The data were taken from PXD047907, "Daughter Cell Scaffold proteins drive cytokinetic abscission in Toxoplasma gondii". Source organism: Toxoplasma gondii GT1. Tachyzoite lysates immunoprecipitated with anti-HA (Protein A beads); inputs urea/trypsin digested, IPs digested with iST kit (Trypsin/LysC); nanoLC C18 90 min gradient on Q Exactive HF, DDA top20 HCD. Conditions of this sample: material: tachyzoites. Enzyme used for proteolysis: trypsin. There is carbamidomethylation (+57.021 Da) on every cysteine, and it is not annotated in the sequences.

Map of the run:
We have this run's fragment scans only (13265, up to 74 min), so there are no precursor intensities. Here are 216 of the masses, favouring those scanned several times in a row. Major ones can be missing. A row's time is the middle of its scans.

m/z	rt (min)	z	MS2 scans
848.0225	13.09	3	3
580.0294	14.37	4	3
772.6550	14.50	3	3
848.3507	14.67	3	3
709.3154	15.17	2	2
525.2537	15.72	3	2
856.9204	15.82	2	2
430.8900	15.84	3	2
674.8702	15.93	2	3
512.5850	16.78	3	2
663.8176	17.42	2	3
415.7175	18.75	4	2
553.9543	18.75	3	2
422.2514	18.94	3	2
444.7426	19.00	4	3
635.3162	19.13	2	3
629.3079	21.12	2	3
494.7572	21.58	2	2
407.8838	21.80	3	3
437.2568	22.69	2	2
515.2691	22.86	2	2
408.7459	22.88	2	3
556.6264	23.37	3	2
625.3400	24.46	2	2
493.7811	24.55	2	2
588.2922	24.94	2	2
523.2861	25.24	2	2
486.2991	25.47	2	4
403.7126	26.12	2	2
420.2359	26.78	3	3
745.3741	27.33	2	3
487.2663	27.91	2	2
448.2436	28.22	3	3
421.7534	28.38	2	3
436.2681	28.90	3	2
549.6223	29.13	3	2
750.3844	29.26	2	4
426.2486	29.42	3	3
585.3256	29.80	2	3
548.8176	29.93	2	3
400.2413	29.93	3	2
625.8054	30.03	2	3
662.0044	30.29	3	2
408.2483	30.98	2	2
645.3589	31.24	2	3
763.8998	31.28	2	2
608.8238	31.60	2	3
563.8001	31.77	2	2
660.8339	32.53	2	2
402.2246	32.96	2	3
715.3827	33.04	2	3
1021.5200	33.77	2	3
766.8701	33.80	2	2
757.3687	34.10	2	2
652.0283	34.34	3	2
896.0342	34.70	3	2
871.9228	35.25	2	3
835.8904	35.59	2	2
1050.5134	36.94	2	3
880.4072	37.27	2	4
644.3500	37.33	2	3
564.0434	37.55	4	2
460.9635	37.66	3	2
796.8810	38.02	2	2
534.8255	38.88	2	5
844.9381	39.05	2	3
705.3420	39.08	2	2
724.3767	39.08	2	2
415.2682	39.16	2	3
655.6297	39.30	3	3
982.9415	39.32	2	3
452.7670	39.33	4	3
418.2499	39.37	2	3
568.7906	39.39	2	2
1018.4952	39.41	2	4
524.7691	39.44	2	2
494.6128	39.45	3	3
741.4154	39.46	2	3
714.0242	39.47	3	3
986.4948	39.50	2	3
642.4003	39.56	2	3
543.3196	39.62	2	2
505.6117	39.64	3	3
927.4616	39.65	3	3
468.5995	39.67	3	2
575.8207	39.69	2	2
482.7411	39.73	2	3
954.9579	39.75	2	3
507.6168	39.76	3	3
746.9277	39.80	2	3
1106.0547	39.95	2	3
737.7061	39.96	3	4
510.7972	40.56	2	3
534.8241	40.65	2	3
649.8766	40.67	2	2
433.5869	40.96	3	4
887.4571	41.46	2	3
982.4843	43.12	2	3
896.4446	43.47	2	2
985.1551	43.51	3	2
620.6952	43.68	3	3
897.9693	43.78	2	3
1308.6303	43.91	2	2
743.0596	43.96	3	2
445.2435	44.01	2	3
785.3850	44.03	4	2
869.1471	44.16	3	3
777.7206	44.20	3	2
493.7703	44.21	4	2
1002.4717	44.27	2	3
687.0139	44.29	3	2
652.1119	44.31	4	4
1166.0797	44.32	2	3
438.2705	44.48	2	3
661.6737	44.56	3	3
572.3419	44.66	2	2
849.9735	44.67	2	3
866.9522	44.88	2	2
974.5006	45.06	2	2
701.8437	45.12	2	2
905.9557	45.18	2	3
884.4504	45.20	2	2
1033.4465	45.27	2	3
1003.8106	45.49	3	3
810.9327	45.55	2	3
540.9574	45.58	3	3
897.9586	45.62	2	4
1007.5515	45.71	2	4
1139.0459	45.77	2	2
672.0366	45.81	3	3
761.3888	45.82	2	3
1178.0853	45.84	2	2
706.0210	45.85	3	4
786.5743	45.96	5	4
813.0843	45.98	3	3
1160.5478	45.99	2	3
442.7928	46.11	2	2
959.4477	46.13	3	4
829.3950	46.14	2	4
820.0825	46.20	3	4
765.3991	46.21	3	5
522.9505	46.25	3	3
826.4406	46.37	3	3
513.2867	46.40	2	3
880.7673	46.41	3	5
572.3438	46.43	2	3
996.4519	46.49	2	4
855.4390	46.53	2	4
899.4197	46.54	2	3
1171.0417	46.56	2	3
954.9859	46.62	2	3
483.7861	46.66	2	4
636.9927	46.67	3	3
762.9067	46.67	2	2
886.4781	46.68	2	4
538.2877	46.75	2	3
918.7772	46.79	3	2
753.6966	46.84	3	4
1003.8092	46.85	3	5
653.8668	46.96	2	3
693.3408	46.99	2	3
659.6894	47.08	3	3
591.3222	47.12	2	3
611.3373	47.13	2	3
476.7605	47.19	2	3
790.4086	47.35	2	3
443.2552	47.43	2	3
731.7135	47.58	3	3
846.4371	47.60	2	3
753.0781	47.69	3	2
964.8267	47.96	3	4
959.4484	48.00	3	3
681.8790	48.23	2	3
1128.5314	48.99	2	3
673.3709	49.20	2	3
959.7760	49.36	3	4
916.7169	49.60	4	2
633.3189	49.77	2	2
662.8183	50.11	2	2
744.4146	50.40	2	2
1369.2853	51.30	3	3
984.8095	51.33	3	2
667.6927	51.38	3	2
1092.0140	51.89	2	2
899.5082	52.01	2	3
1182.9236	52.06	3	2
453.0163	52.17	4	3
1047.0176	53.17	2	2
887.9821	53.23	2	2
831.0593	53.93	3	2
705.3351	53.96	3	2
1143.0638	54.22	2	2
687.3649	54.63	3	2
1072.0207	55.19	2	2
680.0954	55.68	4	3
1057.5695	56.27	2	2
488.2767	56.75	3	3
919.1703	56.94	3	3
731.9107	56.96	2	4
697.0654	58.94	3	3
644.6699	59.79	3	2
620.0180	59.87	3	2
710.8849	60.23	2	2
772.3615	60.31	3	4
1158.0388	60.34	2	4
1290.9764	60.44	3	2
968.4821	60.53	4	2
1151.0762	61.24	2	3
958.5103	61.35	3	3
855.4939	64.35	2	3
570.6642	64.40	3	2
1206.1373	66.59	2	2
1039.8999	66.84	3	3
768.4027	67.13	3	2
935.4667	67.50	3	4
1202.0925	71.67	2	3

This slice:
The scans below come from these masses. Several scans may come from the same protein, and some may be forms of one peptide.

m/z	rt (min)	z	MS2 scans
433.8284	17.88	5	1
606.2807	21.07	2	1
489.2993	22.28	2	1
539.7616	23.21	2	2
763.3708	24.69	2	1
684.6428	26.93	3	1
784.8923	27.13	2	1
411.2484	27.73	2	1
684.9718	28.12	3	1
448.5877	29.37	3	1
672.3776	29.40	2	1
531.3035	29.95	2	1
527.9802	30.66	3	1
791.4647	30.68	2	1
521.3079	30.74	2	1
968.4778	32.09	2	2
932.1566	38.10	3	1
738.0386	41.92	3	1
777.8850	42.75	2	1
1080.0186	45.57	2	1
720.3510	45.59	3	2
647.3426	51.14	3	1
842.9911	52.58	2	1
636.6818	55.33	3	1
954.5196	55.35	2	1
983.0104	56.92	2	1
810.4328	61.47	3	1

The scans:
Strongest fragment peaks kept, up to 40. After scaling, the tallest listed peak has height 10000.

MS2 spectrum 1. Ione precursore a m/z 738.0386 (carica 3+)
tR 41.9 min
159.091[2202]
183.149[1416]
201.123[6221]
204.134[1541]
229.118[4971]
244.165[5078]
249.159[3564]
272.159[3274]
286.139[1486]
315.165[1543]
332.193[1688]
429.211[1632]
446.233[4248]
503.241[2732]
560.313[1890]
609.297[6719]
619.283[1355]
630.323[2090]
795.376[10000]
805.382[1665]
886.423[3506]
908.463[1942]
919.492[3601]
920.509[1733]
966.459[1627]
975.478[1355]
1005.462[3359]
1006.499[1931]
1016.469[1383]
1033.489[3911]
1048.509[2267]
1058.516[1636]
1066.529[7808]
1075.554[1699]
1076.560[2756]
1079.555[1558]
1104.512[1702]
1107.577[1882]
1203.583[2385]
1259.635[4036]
Putative peptide: VESVDKGGNFIGTLWYNQGK - 99%
Protein: Nuclease and tudor domain-containing protein (TGGT1_238050, S7URW3)
Peak assignments:
159.091,Imm-W
201.123,a2
204.134,y2
229.118,b2
272.159,internal IGT
315.165,y3-NH3
332.193,y3
429.211,y4-NH3
446.233,y4
609.297,y5
795.376,y6
886.423,b9
908.463,y7
1016.469,b10-NH3
1033.489,b10
1048.509,y9-H2O
1066.529,y9

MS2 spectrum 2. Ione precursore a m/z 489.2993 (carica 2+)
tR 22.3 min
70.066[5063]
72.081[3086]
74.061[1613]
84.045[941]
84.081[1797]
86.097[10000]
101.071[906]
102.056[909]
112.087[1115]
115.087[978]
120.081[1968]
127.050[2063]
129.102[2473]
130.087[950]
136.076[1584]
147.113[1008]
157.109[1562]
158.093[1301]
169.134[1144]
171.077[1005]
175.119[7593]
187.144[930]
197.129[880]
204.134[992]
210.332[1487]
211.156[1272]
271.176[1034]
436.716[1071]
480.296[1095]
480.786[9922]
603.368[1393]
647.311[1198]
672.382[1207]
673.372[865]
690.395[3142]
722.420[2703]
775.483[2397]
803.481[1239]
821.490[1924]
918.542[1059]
Putative peptide: RVYLASIR - 99%
Protein: Nuclease and tudor domain-containing protein (TGGT1_238050, S7URW3)
Peak assignments:
72.081,Imm-V
86.097,Imm-L/I
112.087,Imm-R-NH3
136.076,Imm-Y
157.109,y1-H2O
158.093,y1-NH3
175.119,y1
271.176,y2-NH3
480.296,parent-H2O^2
480.786,parent-NH3^2
603.368,b5
672.382,b6-H2O
673.372,b6-NH3
690.395,b6
722.420,y6
775.483,a7
803.481,b7
821.490,y7

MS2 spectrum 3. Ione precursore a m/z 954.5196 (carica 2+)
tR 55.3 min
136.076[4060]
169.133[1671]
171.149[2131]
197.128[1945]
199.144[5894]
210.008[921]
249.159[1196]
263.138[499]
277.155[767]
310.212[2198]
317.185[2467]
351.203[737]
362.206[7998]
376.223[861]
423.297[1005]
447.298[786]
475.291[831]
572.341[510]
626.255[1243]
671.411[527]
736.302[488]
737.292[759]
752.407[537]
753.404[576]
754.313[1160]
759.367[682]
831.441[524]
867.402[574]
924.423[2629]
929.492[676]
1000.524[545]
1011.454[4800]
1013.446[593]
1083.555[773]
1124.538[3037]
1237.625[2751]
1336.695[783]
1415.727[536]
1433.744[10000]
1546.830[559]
Putative peptide: VVYLPVLLSGIQCDGFK - 99%
Protein: Nuclease and tudor domain-containing protein (TGGT1_238050, S7URW3)
Peak assignments:
136.076,Imm-Y
169.133,internal PV-CO
171.149,a2
197.128,internal PV
199.144,b2
263.138,internal VY
277.155,y2-NH3
310.212,internal LPV
351.203,y3
362.206,b3
376.223,internal VYL
423.297,internal LPVL
447.298,a4
475.291,b4
572.341,b5
626.255,y5
671.411,b6
736.302,y6-H2O
737.292,y6-NH3
754.313,y6
867.402,y7
924.423,y8
1011.454,y9
1124.538,y10
1237.625,y11
1336.695,y12
1415.727,y13-H2O
1433.744,y13
1546.830,y14

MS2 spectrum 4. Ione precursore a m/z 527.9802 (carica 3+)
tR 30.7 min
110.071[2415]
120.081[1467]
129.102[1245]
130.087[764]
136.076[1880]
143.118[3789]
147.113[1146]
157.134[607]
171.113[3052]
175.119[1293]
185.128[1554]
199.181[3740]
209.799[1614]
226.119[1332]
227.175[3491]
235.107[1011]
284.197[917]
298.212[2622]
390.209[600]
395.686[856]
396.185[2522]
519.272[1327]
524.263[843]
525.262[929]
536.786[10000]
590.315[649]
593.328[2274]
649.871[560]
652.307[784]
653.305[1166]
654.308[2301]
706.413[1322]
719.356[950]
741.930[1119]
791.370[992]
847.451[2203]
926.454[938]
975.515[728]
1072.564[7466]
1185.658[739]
Putative peptide: VALLLPQKENESLK - 99%
Protein: Nuclease and tudor domain-containing protein (TGGT1_238050, S7URW3)
Peak assignments:
129.102,y1-H2O
130.087,y1-NH3
143.118,a2
147.113,y1
157.134,internal AL-CO
171.113,b2
185.128,internal AL
199.181,internal LL-CO
226.119,internal PQ
227.175,internal LL
284.197,b3
298.212,internal ALL
536.786,y9^2
590.315,y5
593.328,y10^2
649.871,y11^2
706.413,y12^2
719.356,y6
741.930,y13^2
847.451,y7
975.515,y8
1072.564,y9
1185.658,y10

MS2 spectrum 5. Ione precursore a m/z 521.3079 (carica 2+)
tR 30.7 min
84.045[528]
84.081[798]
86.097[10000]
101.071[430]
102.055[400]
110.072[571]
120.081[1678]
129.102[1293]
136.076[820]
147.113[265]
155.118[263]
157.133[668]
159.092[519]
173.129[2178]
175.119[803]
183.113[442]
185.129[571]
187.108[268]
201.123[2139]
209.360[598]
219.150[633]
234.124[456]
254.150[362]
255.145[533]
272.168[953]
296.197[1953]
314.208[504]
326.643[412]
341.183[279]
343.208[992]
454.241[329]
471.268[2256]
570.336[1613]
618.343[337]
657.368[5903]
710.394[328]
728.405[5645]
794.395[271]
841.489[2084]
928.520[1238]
Putative peptide: LSLASVQAPR - 99%
Protein: Nuclease and tudor domain-containing protein (TGGT1_238050, S7URW3)
Peak assignments:
84.045,Imm-Q-NH3
86.097,Imm-L/I
101.071,Imm-Q
157.133,internal LA-CO
173.129,a2
175.119,y1
183.113,b2-H2O
185.129,internal LA
187.108,internal SV
201.123,b2
255.145,y2-NH3
272.168,y2
296.197,b3-H2O
314.208,b3
343.208,y3
454.241,y4-NH3
471.268,y4
570.336,y5
657.368,y6
710.394,y7-H2O
728.405,y7
841.489,y8
928.520,y9

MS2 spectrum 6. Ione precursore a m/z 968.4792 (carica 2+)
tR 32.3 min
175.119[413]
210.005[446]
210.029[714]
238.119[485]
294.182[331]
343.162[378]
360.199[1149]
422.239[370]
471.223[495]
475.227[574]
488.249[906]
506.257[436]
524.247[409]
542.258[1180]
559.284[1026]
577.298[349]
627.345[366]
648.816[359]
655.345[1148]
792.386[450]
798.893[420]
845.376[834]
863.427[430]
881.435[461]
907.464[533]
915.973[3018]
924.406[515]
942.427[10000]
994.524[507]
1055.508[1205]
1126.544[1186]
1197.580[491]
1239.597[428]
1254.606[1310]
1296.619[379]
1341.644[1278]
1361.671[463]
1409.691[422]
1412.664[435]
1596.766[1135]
Putative peptide: EPLPSASGAALPPASDDQGR - 99%
Protein: Nuclease and tudor domain-containing protein (TGGT1_238050, S7URW3)
Peak assignments:
175.119,y1
343.162,internal PSAS
360.199,y3
471.223,internal PSASGA
475.227,y4
506.257,b5-H2O
577.298,b6-H2O
792.386,b9-H2O
798.893,y17^2
845.376,y8
863.427,b10-H2O
881.435,b10
924.406,y9-H2O
942.427,y9
994.524,b11
1055.508,y10
1126.544,y11
1197.580,y12
1254.606,y13
1341.644,y14
1412.664,y15
1596.766,y17

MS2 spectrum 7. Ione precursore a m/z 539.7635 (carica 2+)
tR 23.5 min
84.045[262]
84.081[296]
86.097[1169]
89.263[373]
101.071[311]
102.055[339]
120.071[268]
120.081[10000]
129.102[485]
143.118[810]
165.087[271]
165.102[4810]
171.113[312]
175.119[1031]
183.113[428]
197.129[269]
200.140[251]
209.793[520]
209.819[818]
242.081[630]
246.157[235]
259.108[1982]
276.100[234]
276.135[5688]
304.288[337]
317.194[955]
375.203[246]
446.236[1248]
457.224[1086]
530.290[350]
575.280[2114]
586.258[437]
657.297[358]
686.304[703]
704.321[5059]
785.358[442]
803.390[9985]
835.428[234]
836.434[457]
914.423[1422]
Putative peptide: FQVEEEAAR - 99%
Protein: Nuclease and tudor domain-containing protein (TGGT1_238050, S7URW3)
Peak assignments:
84.045,Imm-E-H2O
101.071,Imm-Q
102.055,Imm-E
120.081,Imm-F
175.119,y1
246.157,y2
259.108,b2-NH3
276.135,b2
317.194,y3
375.203,b3
446.236,y4
457.224,y8-H2O^2
575.280,y5
686.304,y6-H2O
704.321,y6
803.390,y7
914.423,y8-NH3

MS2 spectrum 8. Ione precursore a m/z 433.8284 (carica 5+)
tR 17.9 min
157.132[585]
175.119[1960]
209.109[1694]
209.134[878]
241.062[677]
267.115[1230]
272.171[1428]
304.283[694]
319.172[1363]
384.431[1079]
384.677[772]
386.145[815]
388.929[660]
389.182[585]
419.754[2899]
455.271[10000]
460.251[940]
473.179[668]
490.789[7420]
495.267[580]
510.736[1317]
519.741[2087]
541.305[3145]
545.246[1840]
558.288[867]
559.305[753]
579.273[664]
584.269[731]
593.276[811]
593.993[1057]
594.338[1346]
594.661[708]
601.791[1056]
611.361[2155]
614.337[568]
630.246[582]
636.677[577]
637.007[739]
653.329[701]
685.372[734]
Putative peptide: CPQSAPRPGSFAAARPGGKPR - 99%
Protein: Nuclease and tudor domain-containing protein (TGGT1_238050, S7URW3)
Peak assignments:
175.119,y1
272.171,y2
386.145,b3
389.182,internal PGSF
419.754,y8^2
455.271,y9^2
473.179,b4
490.789,y10^2
495.267,internal PRPGS
510.736,b10-H2O^2
519.741,b10^2
541.305,y16^3
584.269,b11-H2O^2
593.276,b11^2
593.993,y18^3
594.338,y6-NH3
611.361,y6
636.677,y19^3
637.007,y19^3 iso1

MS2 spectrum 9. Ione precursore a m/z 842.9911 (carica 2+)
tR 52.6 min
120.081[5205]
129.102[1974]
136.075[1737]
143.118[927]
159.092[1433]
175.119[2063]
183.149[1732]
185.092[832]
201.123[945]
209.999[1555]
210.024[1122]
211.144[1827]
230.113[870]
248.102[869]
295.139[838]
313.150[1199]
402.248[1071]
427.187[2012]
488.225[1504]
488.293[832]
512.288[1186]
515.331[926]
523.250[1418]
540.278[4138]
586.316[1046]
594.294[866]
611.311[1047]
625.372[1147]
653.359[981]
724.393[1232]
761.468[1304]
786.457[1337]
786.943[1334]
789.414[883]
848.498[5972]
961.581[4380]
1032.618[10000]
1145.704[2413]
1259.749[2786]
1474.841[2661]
Putative peptide: IPSQNIAISFVLGGIR - 99%
Protein: Nuclease and tudor domain-containing protein (TGGT1_238050, S7URW3)
Peak assignments:
120.081,Imm-F
175.119,y1
183.149,a2
185.092,internal PS
201.123,internal IS
211.144,b2
295.139,internal PSQ-H2O
313.150,internal PSQ
402.248,y4
515.331,y5
523.250,b5-NH3
540.278,b5
611.311,internal PSQNIA
653.359,b6
724.393,b7
761.468,y7
786.457,y15^2
848.498,y8
961.581,y9
1032.618,y10
1145.704,y11
1259.749,y12
1474.841,y14

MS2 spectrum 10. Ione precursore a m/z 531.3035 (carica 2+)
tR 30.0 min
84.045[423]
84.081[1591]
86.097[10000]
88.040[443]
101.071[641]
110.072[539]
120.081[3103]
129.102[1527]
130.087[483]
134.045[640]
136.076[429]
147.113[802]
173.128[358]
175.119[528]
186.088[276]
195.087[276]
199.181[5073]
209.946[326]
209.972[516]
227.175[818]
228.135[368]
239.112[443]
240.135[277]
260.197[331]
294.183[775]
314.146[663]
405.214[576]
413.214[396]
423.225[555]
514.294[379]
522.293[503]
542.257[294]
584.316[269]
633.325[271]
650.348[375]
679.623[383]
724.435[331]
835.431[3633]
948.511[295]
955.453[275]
Putative peptide: LIGQQVEFK - 99%
Protein: Nuclease and tudor domain-containing protein (TGGT1_238050, S7URW3)
Peak assignments:
84.045,Imm-E-H2O
84.081,Imm-K-NH3
86.097,Imm-L/I
101.071,Imm-Q
120.081,Imm-F
129.102,y1-H2O
130.087,y1-NH3
147.113,y1
186.088,internal GQ
199.181,a2
227.175,b2
228.135,internal QV
294.183,y2
314.146,internal GQQ
405.214,y3-H2O
413.214,internal GQQV
423.225,y3
522.293,y4
633.325,y5-NH3
650.348,y5
835.431,y7
948.511,y8

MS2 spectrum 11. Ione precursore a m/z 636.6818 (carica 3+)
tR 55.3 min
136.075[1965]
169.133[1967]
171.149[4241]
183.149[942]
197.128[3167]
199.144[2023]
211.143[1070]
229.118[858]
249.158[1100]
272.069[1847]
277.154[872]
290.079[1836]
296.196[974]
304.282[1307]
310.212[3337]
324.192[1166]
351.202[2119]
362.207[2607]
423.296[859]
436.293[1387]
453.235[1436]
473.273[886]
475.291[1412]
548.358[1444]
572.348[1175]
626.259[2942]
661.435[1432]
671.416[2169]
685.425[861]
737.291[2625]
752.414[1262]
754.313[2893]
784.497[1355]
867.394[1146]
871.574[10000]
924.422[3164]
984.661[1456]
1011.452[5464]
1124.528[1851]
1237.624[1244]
Same neutral mass as scan 3, at another charge and at about the same time. Recurring here: scan 3's y3, y5, y6, y7, y8, y9, y10 and y11.
Putative peptide: VVYLPVLLSGIQCDGFK - 99%
Protein: Nuclease and tudor domain-containing protein (TGGT1_238050, S7URW3)
Peak assignments:
136.075,Imm-Y
169.133,internal PV-CO
171.149,a2
183.149,internal LP-CO
197.128,internal PV
199.144,b2
211.143,internal LP
277.154,y2-NH3
310.212,internal LPV
351.202,y3
362.207,b3
423.296,internal LPVL
473.273,internal VYLP
475.291,b4
572.348,b5
626.259,y5
671.416,b6
737.291,y6-NH3
754.313,y6
784.497,b7
867.394,y7
924.422,y8
1011.452,y9
1124.528,y10
1237.624,y11

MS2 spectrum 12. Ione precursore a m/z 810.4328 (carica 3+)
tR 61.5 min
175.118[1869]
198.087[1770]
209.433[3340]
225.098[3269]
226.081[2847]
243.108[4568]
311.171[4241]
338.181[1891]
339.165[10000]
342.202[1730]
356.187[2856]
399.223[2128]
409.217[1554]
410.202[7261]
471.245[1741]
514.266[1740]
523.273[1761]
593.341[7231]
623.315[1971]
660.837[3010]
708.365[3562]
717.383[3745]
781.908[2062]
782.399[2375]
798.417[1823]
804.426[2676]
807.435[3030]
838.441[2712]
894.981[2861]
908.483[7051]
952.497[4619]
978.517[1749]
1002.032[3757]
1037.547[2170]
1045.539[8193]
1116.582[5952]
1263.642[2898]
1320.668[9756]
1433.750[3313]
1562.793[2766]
Putative peptide: QNLAVDLLELGFAHTVDFSLAR - 99%
Protein: Nuclease and tudor domain-containing protein (TGGT1_238050, S7URW3)
Peak assignments:
175.118,y1
225.098,b2-H2O
226.081,b2-NH3
243.108,b2
338.181,b3-H2O
339.165,b3-NH3
342.202,internal DLL
356.187,b3
399.223,internal LAVD
409.217,b4-H2O
410.202,b4-NH3
471.245,internal DLLE
514.266,y9-H2O^2
523.273,y9^2
593.341,y5
623.315,b6-H2O
660.837,y12^2
708.365,y6
717.383,y13^2
781.908,y14^2
804.426,parent-H2O^3
807.435,y7
838.441,y15^2
894.981,y16^2
908.483,y8
952.497,y17^2
978.517,b9-H2O
1002.032,y18^2
1037.547,y19^2
1045.539,y9
1116.582,y10
1263.642,y11
1320.668,y12
1433.750,y13
1562.793,y14

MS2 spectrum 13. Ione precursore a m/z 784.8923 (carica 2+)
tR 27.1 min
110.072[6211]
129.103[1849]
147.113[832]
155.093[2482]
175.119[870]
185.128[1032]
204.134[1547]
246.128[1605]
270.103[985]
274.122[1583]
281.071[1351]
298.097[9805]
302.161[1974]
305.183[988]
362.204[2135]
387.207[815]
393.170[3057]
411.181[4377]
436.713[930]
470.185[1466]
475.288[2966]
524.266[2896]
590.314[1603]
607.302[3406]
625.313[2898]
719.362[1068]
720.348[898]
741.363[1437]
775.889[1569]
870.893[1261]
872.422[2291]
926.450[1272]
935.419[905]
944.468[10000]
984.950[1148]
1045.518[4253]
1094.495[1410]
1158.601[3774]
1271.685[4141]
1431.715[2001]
Putative peptide: HCILTPQEDLGTGK - 99%
Protein: Nuclease and tudor domain-containing protein (TGGT1_238050, S7URW3)
Peak assignments:
110.072,Imm-H
129.103,y1-H2O
147.113,y1
204.134,y2
246.128,internal CI-CO
270.103,a2
274.122,internal CI
298.097,b2
305.183,y3
362.204,y4
387.207,internal CIL
393.170,b3-H2O
411.181,b3
470.185,internal PQED
475.288,y5
524.266,b4
590.314,y6
607.302,b5-H2O
625.313,b5
719.362,y7
775.889,parent-H2O^2
926.450,y9-H2O
944.468,y9
1045.518,y10
1094.495,b9
1158.601,y11
1271.685,y12
1431.715,y13

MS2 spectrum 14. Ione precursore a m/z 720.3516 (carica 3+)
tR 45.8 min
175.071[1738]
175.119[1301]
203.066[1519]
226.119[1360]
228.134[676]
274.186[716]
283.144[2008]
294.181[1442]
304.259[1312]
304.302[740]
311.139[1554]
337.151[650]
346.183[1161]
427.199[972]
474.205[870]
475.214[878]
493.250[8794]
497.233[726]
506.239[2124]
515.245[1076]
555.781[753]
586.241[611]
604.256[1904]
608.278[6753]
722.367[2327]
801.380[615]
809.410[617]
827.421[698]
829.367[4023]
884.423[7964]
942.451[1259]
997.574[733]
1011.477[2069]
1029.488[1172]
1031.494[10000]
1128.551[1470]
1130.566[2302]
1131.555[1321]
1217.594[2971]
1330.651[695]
Putative peptide: DSSGKEPQISVFYIDFGNR - 99%
Protein: Nuclease and tudor domain-containing protein (TGGT1_238050, S7URW3)
Peak assignments:
175.071,a2
175.119,y1
203.066,b2
226.119,internal PQ
283.144,internal FY-CO
311.139,internal FY
346.183,y3
475.214,b5
493.250,y4
506.239,b10-H2O^2
515.245,b10^2
586.241,b6-H2O
604.256,b6
608.278,y5
829.367,b8
884.423,y7
942.451,b9
1011.477,b10-H2O
1029.488,b10
1031.494,y8
1128.551,b11
1130.566,y9
1217.594,y10

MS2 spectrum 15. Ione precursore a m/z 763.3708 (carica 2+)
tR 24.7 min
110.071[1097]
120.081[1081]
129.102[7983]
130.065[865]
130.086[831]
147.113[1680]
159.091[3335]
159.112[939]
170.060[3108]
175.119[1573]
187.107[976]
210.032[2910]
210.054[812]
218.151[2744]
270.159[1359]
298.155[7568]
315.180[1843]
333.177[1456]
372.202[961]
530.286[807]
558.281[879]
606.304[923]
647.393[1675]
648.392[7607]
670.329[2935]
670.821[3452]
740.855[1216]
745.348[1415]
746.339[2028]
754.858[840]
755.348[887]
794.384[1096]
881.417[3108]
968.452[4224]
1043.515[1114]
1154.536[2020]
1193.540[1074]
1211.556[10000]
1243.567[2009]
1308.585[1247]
Putative peptide: WKGWSSSTSSVDAK - 99%
Protein: Nuclease and tudor domain-containing protein (TGGT1_238050, S7URW3)
Peak assignments:
129.102,y1-H2O
130.086,y1-NH3
147.113,y1
159.091,Imm-W
159.112,internal SV-CO
187.107,internal SV
218.151,y2
298.155,b2-NH3
315.180,b2
333.177,y3
372.202,b3
530.286,a4
558.281,b4
606.304,y6
670.329,y13^2
754.858,parent-NH3^2
794.384,y8
881.417,y9
968.452,y10
1154.536,y11
1193.540,b11
1211.556,y12
1308.585,b12

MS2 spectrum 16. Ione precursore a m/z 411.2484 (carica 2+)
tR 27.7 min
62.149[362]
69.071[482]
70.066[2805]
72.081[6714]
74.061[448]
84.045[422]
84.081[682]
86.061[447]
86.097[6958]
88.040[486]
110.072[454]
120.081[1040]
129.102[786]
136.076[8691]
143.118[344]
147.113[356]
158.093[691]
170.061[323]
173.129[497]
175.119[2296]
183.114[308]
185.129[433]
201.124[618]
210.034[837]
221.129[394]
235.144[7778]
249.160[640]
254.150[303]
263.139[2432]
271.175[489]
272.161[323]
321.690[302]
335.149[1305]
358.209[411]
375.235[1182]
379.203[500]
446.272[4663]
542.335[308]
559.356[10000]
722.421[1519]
Putative peptide: VYLASIR - 99%
Protein: Nuclease and tudor domain-containing protein (TGGT1_238050, S7URW3)
Peak assignments:
72.081,Imm-V
86.097,Imm-L/I
136.076,Imm-Y
158.093,y1-NH3
173.129,internal SI-CO
175.119,y1
183.114,internal SI-H2O
185.129,internal LA
201.124,internal SI
235.144,a2
254.150,internal LAS-H2O
263.139,b2
271.175,y2-NH3
272.161,internal LAS
358.209,b3-H2O
375.235,y3
446.272,y4
542.335,y5-NH3
559.356,y5
722.421,y6

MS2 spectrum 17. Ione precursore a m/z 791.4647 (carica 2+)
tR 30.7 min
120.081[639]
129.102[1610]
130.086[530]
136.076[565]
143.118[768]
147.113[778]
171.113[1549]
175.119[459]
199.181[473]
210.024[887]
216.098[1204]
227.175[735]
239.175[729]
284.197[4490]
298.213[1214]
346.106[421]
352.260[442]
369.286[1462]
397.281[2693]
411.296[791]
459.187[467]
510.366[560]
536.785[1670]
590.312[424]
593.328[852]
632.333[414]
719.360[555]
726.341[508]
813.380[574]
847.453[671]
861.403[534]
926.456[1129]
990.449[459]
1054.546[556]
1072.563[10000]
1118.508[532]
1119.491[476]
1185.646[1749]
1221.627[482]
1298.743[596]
The same neutral mass as scan 4, in a different charge state and at about the same time. The peaks in common include that scan's y1, y5, y6, y7, y9, y9^2, y10 and y10^2.
Putative peptide: VALLLPQKENESLK - 99%
Protein: Nuclease and tudor domain-containing protein (TGGT1_238050, S7URW3)
Peak assignments:
129.102,y1-H2O
130.086,y1-NH3
143.118,a2
147.113,y1
171.113,b2
199.181,internal LL-CO
227.175,internal LL
284.197,b3
298.213,internal ALL
369.286,a4
397.281,b4
411.296,internal ALLL
510.366,b5
536.785,y9^2
590.312,y5
593.328,y10^2
719.360,y6
726.341,internal PQKENE
847.453,y7
1054.546,y9-H2O
1072.563,y9
1185.646,y10
1298.743,y11

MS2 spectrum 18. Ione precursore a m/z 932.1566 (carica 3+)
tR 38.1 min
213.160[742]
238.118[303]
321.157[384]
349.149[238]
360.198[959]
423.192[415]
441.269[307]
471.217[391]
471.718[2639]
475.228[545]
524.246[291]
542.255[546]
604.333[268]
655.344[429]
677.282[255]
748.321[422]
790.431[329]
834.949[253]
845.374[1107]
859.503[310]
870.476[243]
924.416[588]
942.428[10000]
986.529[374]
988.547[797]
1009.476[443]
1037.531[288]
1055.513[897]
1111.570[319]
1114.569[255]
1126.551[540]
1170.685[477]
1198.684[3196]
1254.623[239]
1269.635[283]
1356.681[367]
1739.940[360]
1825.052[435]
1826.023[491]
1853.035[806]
Against scan 6, the neutral mass is about 858.50 Da heavier. Shared peaks include scan 6's y3, y4, y8, y9, y10, y11 and y13. Shifted by that mass: that scan's b10 to 1739.940 (b17 here), b11 to 1853.035 (b18 here).
Putative peptide: VIVEYVREPLPSASGAALPPASDDQGR - 99%
Protein: Nuclease and tudor domain-containing protein (TGGT1_238050, S7URW3)
Peak assignments:
213.160,b2
238.118,y4^2
360.198,y3
423.192,y8^2
441.269,b4
471.217,internal PSASGA
471.718,y9^2
475.228,y4
604.333,b5
677.282,y6
748.321,y7
790.431,b15-H2O^2
834.949,b16^2
845.374,y8
859.503,b7
870.476,b17^2
924.416,y9-H2O
942.428,y9
988.547,b8
1037.531,y21-H2O^2
1055.513,y10
1126.551,y11
1170.685,a10
1198.684,b10
1254.623,y13
1739.940,b17
1853.035,b18

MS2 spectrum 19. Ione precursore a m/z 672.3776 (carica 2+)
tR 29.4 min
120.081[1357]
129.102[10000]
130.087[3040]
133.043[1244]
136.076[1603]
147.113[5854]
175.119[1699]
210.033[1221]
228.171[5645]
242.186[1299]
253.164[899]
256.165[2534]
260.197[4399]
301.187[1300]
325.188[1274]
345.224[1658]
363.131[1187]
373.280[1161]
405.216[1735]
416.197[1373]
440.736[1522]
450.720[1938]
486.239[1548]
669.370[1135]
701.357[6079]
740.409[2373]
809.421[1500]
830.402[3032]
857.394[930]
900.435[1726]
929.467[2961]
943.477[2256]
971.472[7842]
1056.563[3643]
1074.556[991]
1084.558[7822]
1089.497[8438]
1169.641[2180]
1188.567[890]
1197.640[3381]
Putative peptide: LRGENVACALLK - 99%
Protein: Nuclease and tudor domain-containing protein (TGGT1_238050, S7URW3)
Peak assignments:
129.102,y1-H2O
130.087,y1-NH3
133.043,Imm-C(cam)
147.113,y1
242.186,y2-H2O
253.164,b2-NH3
260.197,y2
373.280,y3
416.197,internal ACAL
450.720,b8^2
486.239,b9^2
669.370,b6
740.409,b7
900.435,b8
943.477,a9
971.472,b9
1056.563,a10
1074.556,y10
1084.558,b10
1169.641,a11
1197.640,b11

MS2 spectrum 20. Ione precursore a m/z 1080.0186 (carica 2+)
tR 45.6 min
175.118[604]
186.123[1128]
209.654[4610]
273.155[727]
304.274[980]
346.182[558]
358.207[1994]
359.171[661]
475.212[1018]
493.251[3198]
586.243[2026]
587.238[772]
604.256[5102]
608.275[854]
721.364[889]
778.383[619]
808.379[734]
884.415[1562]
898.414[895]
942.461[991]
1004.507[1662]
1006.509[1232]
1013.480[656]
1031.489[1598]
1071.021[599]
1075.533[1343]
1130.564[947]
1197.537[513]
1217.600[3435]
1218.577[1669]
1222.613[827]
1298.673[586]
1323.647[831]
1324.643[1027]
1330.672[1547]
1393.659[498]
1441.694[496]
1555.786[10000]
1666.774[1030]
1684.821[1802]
The same neutral mass as scan 14, in a different charge state and at about the same time. Shared peaks include scan 14's y1, y3, y4, y5, y7, y8, y9 and y10.
Putative peptide: DSSGKEPQISVFYIDFGNR - 99%
Protein: Nuclease and tudor domain-containing protein (TGGT1_238050, S7URW3)
Peak assignments:
175.118,y1
186.123,internal GK
273.155,internal SGK
346.182,y3
475.212,b5
493.251,y4
586.243,b6-H2O
587.238,b6-NH3
604.256,b6
608.275,y5
721.364,y6
778.383,y13^2
884.415,y7
898.414,b16-H2O^2
942.461,b9
1013.480,y8-H2O
1031.489,y8
1071.021,parent-H2O^2
1130.564,y9
1217.600,y10
1330.672,y11
1441.694,y12-NH3
1555.786,y13
1666.774,b15
1684.821,y14

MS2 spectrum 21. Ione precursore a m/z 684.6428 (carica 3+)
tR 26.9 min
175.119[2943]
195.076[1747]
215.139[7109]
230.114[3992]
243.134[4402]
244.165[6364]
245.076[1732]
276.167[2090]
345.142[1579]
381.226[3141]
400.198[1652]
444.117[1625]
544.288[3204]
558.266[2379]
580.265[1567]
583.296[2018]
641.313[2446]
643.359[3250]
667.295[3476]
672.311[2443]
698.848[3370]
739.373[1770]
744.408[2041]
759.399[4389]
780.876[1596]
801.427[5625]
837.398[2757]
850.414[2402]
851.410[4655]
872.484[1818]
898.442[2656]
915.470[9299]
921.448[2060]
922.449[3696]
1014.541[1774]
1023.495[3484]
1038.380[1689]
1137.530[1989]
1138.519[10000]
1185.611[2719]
Putative peptide: IEGCDEYGNVNGTVYHPK - 99%
Protein: Nuclease and tudor domain-containing protein (TGGT1_238050, S7URW3)
Peak assignments:
215.139,a2
243.134,b2
244.165,y2
245.076,internal DE
381.226,y3
400.198,internal VYH
544.288,y4
643.359,y5
744.408,y6
801.427,y7
898.442,y8-NH3
915.470,y8
1014.541,y9
1038.380,b9
1185.611,y11

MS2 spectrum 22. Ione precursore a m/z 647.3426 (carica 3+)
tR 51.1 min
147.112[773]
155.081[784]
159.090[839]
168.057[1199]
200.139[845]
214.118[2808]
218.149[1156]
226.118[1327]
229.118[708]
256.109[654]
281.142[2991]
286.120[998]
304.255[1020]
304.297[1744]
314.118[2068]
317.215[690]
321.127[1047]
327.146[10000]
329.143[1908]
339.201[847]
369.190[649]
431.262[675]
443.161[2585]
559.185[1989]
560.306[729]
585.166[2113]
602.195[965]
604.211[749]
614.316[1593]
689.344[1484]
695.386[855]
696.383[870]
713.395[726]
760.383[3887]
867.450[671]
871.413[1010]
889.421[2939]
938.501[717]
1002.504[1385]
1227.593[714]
Putative peptide: VNIWSLPGALEAEENVAK - 99%
Protein: Nuclease and tudor domain-containing protein (TGGT1_238050, S7URW3)
Peak assignments:
147.112,y1
159.090,Imm-W
200.139,y2-H2O
214.118,b2
218.149,y2
226.118,internal PGA
317.215,y3
339.201,internal LPGA
431.262,y4
560.306,y5
614.316,y12^2
689.344,y6
695.386,b6-H2O
713.395,b6
760.383,y7
871.413,y8-H2O
889.421,y8
938.501,b9
1002.504,y9

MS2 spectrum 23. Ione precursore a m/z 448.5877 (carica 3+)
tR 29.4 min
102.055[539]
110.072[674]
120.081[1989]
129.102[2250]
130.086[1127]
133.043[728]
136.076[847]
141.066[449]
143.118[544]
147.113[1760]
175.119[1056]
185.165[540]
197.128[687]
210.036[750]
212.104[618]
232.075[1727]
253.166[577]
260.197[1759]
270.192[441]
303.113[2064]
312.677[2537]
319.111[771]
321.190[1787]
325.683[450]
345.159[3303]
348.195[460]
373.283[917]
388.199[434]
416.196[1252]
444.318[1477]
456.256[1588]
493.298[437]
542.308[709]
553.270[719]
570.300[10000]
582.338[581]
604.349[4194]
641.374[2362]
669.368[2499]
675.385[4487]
Same neutral mass as scan 19, in a different charge state and at about the same time. Recurring here: that scan's b6, y1, y2 and y3.
Putative peptide: LRGENVACALLK - 99%
Protein: Nuclease and tudor domain-containing protein (TGGT1_238050, S7URW3)
Peak assignments:
102.055,Imm-E
129.102,y1-H2O
130.086,y1-NH3
133.043,Imm-C(cam)
147.113,y1
232.075,internal AC
253.166,b2-NH3
260.197,y2
270.192,b2
303.113,internal ACA
345.159,internal CAL
373.283,y3
416.196,internal ACAL
444.318,y4
456.256,b4
542.308,a5
553.270,b5-NH3
570.300,b5
604.349,y5
641.374,a6
669.368,b6
675.385,y6

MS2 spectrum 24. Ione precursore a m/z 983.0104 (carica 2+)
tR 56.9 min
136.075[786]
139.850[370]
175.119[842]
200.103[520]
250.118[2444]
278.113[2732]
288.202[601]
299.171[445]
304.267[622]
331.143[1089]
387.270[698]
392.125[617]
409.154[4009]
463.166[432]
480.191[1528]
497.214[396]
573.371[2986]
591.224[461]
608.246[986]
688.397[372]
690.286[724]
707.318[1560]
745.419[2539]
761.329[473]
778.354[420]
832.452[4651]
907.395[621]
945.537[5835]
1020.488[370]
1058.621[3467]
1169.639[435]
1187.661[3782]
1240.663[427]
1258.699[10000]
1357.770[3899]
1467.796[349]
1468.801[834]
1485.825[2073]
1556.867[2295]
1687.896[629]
Putative peptide: NYMAQVAEILSGDSVVLR - 99%
Protein: Nuclease and tudor domain-containing protein (TGGT1_238050, S7URW3)
Peak assignments:
136.075,Imm-Y
175.119,y1
200.103,internal AQ
250.118,a2
278.113,b2
288.202,y2
299.171,internal AQV
331.143,internal MAQ
387.270,y3
392.125,b3-NH3
409.154,b3
463.166,b4-NH3
480.191,b4
573.371,y5
591.224,b5-NH3
608.246,b5
688.397,y6
690.286,b6-NH3
707.318,b6
745.419,y7
761.329,b7-NH3
778.354,b7
832.452,y8
907.395,b8
945.537,y9
1020.488,b9
1058.621,y10
1187.661,y11
1258.699,y12
1357.770,y13
1468.801,y14-NH3
1485.825,y14
1556.867,y15
1687.896,y16

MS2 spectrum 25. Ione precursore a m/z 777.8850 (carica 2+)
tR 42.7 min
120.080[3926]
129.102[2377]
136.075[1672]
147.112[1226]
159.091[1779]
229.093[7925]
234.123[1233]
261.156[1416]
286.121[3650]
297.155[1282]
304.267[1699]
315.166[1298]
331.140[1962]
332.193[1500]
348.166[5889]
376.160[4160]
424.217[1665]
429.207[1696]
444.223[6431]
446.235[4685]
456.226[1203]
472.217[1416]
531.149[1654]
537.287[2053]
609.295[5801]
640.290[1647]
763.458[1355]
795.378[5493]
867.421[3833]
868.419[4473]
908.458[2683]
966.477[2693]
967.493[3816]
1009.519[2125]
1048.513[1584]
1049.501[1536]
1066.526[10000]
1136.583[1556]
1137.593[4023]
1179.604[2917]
Against scan 1, this peptide measures about 657.34 Da lighter. Recurring here: that scan's y3, y4, y5, y6, y7 and y9. Shifted by that mass: that scan's b10 to 376.160 (b4 here).
Putative peptide: GGNFIGTLWYNQGK - 99%
Protein: Nuclease and tudor domain-containing protein (TGGT1_238050, S7URW3)
Peak assignments:
120.080,Imm-F
129.102,y1-H2O
136.075,Imm-Y
147.112,y1
159.091,Imm-W
229.093,b3
315.166,y3-NH3
332.193,y3
348.166,a4
376.160,b4
429.207,y4-NH3
446.235,y4
472.217,b5-NH3
609.295,y5
795.378,y6
908.458,y7
1048.513,y9-H2O
1049.501,y9-NH3
1066.526,y9
1179.604,y10

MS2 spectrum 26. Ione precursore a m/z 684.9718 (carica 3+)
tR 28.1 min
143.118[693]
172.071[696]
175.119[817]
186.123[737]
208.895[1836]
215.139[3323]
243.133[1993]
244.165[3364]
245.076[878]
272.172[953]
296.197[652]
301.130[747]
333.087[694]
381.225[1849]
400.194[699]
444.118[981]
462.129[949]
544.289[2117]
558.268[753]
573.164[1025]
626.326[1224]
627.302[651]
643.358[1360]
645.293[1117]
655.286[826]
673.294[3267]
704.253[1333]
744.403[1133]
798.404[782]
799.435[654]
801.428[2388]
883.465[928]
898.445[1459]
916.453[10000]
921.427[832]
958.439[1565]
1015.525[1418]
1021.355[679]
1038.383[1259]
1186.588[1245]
Compared with scan 21, this peptide measures about 0.99 Da heavier. Recurring here: that scan's b2, b9, y2, y3, y4, y5, y6 and y7. Moved by the same mass: scan 21's y8 to 916.453, y9 to 1015.525, y11 to 1186.588.
Putative peptide: IEGCDEYGNVN[Deamidated]GTVYHPK - 99%
Protein: Nuclease and tudor domain-containing protein (TGGT1_238050, S7URW3)
Peak assignments:
172.071,internal GN
215.139,a2
243.133,b2
244.165,y2
245.076,internal DE
301.130,internal YH
333.087,internal GCD
381.225,y3
462.129,internal EGCD
544.289,y4
626.326,y5-NH3
643.358,y5
704.253,b6
744.403,y6
801.428,y7
898.445,y8-H2O
916.453,y8
1015.525,y9
1021.355,b9-NH3
1038.383,b9
1186.588,y11

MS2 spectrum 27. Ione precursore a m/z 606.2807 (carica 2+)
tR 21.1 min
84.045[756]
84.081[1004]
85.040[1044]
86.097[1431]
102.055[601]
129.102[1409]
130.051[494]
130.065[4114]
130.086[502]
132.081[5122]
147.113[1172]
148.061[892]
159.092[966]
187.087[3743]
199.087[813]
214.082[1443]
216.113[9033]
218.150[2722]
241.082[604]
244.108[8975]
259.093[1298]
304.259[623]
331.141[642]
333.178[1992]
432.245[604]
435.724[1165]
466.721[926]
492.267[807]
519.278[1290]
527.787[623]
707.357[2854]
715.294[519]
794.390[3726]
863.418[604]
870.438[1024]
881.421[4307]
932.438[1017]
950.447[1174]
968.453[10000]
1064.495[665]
Compared with scan 15, the neutral mass is about 314.18 Da lighter. Recurring here: that scan's y1, y2, y3, y8, y9 and y10. Moved by the same mass: that scan's b4 to 244.108 (b2 here).
Putative peptide: GWSSSTSSVDAK - 99%
Protein: Nuclease and tudor domain-containing protein (TGGT1_238050, S7URW3)
Peak assignments:
84.081,Imm-K-NH3
129.102,y1-H2O
130.086,y1-NH3
147.113,y1
159.092,Imm-W
216.113,a2
218.150,y2
244.108,b2
331.141,b3
333.178,y3
432.245,y4
519.278,y5
707.357,y7
794.390,y8
863.418,y9-H2O
881.421,y9
950.447,y10-H2O
968.453,y10

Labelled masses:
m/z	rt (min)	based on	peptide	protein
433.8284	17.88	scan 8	CPQSAPRPGSFAAARPGGKPR	Nuclease and tudor domain-containing protein (S7URW3)
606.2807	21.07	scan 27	GWSSSTSSVDAK	Nuclease and tudor domain-containing protein (S7URW3)
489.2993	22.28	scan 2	RVYLASIR	Nuclease and tudor domain-containing protein (S7URW3)
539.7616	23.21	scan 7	FQVEEEAAR	Nuclease and tudor domain-containing protein (S7URW3)
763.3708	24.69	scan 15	WKGWSSSTSSVDAK	Nuclease and tudor domain-containing protein (S7URW3)
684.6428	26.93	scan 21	IEGCDEYGNVNGTVYHPK	Nuclease and tudor domain-containing protein (S7URW3)
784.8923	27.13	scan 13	HCILTPQEDLGTGK	Nuclease and tudor domain-containing protein (S7URW3)
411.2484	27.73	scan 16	VYLASIR	Nuclease and tudor domain-containing protein (S7URW3)
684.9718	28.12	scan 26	IEGCDEYGNVN[Deamidated]GTVYHPK	Nuclease and tudor domain-containing protein (S7URW3)
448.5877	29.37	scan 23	LRGENVACALLK	Nuclease and tudor domain-containing protein (S7URW3)
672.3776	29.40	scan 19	LRGENVACALLK	Nuclease and tudor domain-containing protein (S7URW3)
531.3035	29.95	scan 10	LIGQQVEFK	Nuclease and tudor domain-containing protein (S7URW3)
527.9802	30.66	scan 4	VALLLPQKENESLK	Nuclease and tudor domain-containing protein (S7URW3)
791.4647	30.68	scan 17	VALLLPQKENESLK	Nuclease and tudor domain-containing protein (S7URW3)
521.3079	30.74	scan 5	LSLASVQAPR	Nuclease and tudor domain-containing protein (S7URW3)
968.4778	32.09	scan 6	EPLPSASGAALPPASDDQGR	Nuclease and tudor domain-containing protein (S7URW3)
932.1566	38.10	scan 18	VIVEYVREPLPSASGAALPPASDDQGR	Nuclease and tudor domain-containing protein (S7URW3)
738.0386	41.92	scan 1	VESVDKGGNFIGTLWYNQGK	Nuclease and tudor domain-containing protein (S7URW3)
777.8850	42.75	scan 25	GGNFIGTLWYNQGK	Nuclease and tudor domain-containing protein (S7URW3)
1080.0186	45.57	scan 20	DSSGKEPQISVFYIDFGNR	Nuclease and tudor domain-containing protein (S7URW3)
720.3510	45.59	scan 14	DSSGKEPQISVFYIDFGNR	Nuclease and tudor domain-containing protein (S7URW3)
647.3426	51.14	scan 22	VNIWSLPGALEAEENVAK	Nuclease and tudor domain-containing protein (S7URW3)
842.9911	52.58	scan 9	IPSQNIAISFVLGGIR	Nuclease and tudor domain-containing protein (S7URW3)
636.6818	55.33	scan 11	VVYLPVLLSGIQCDGFK	Nuclease and tudor domain-containing protein (S7URW3)
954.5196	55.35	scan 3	VVYLPVLLSGIQCDGFK	Nuclease and tudor domain-containing protein (S7URW3)
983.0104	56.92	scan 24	NYMAQVAEILSGDSVVLR	Nuclease and tudor domain-containing protein (S7URW3)
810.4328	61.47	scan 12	QNLAVDLLELGFAHTVDFSLAR	Nuclease and tudor domain-containing protein (S7URW3)

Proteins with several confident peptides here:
- Scans 1, 2, 3, 4, 5, 6, 7, 8, 9, 10, 11, 12, 13, 14, 15, 16, 17, 18, 19, 20, 21, 22, 23, 24, 25, 26 and 27: 22 peptides of Nuclease and tudor domain-containing protein (TGGT1_238050, S7URW3). These scans cover residues 33-42, 69-77, 92-103, 273-303, 341-358, 402-433, 441-448, 485-511, 633-669, 695-736, 755-772, 857-875, 944-957 and 986-994 of its 1024 residues.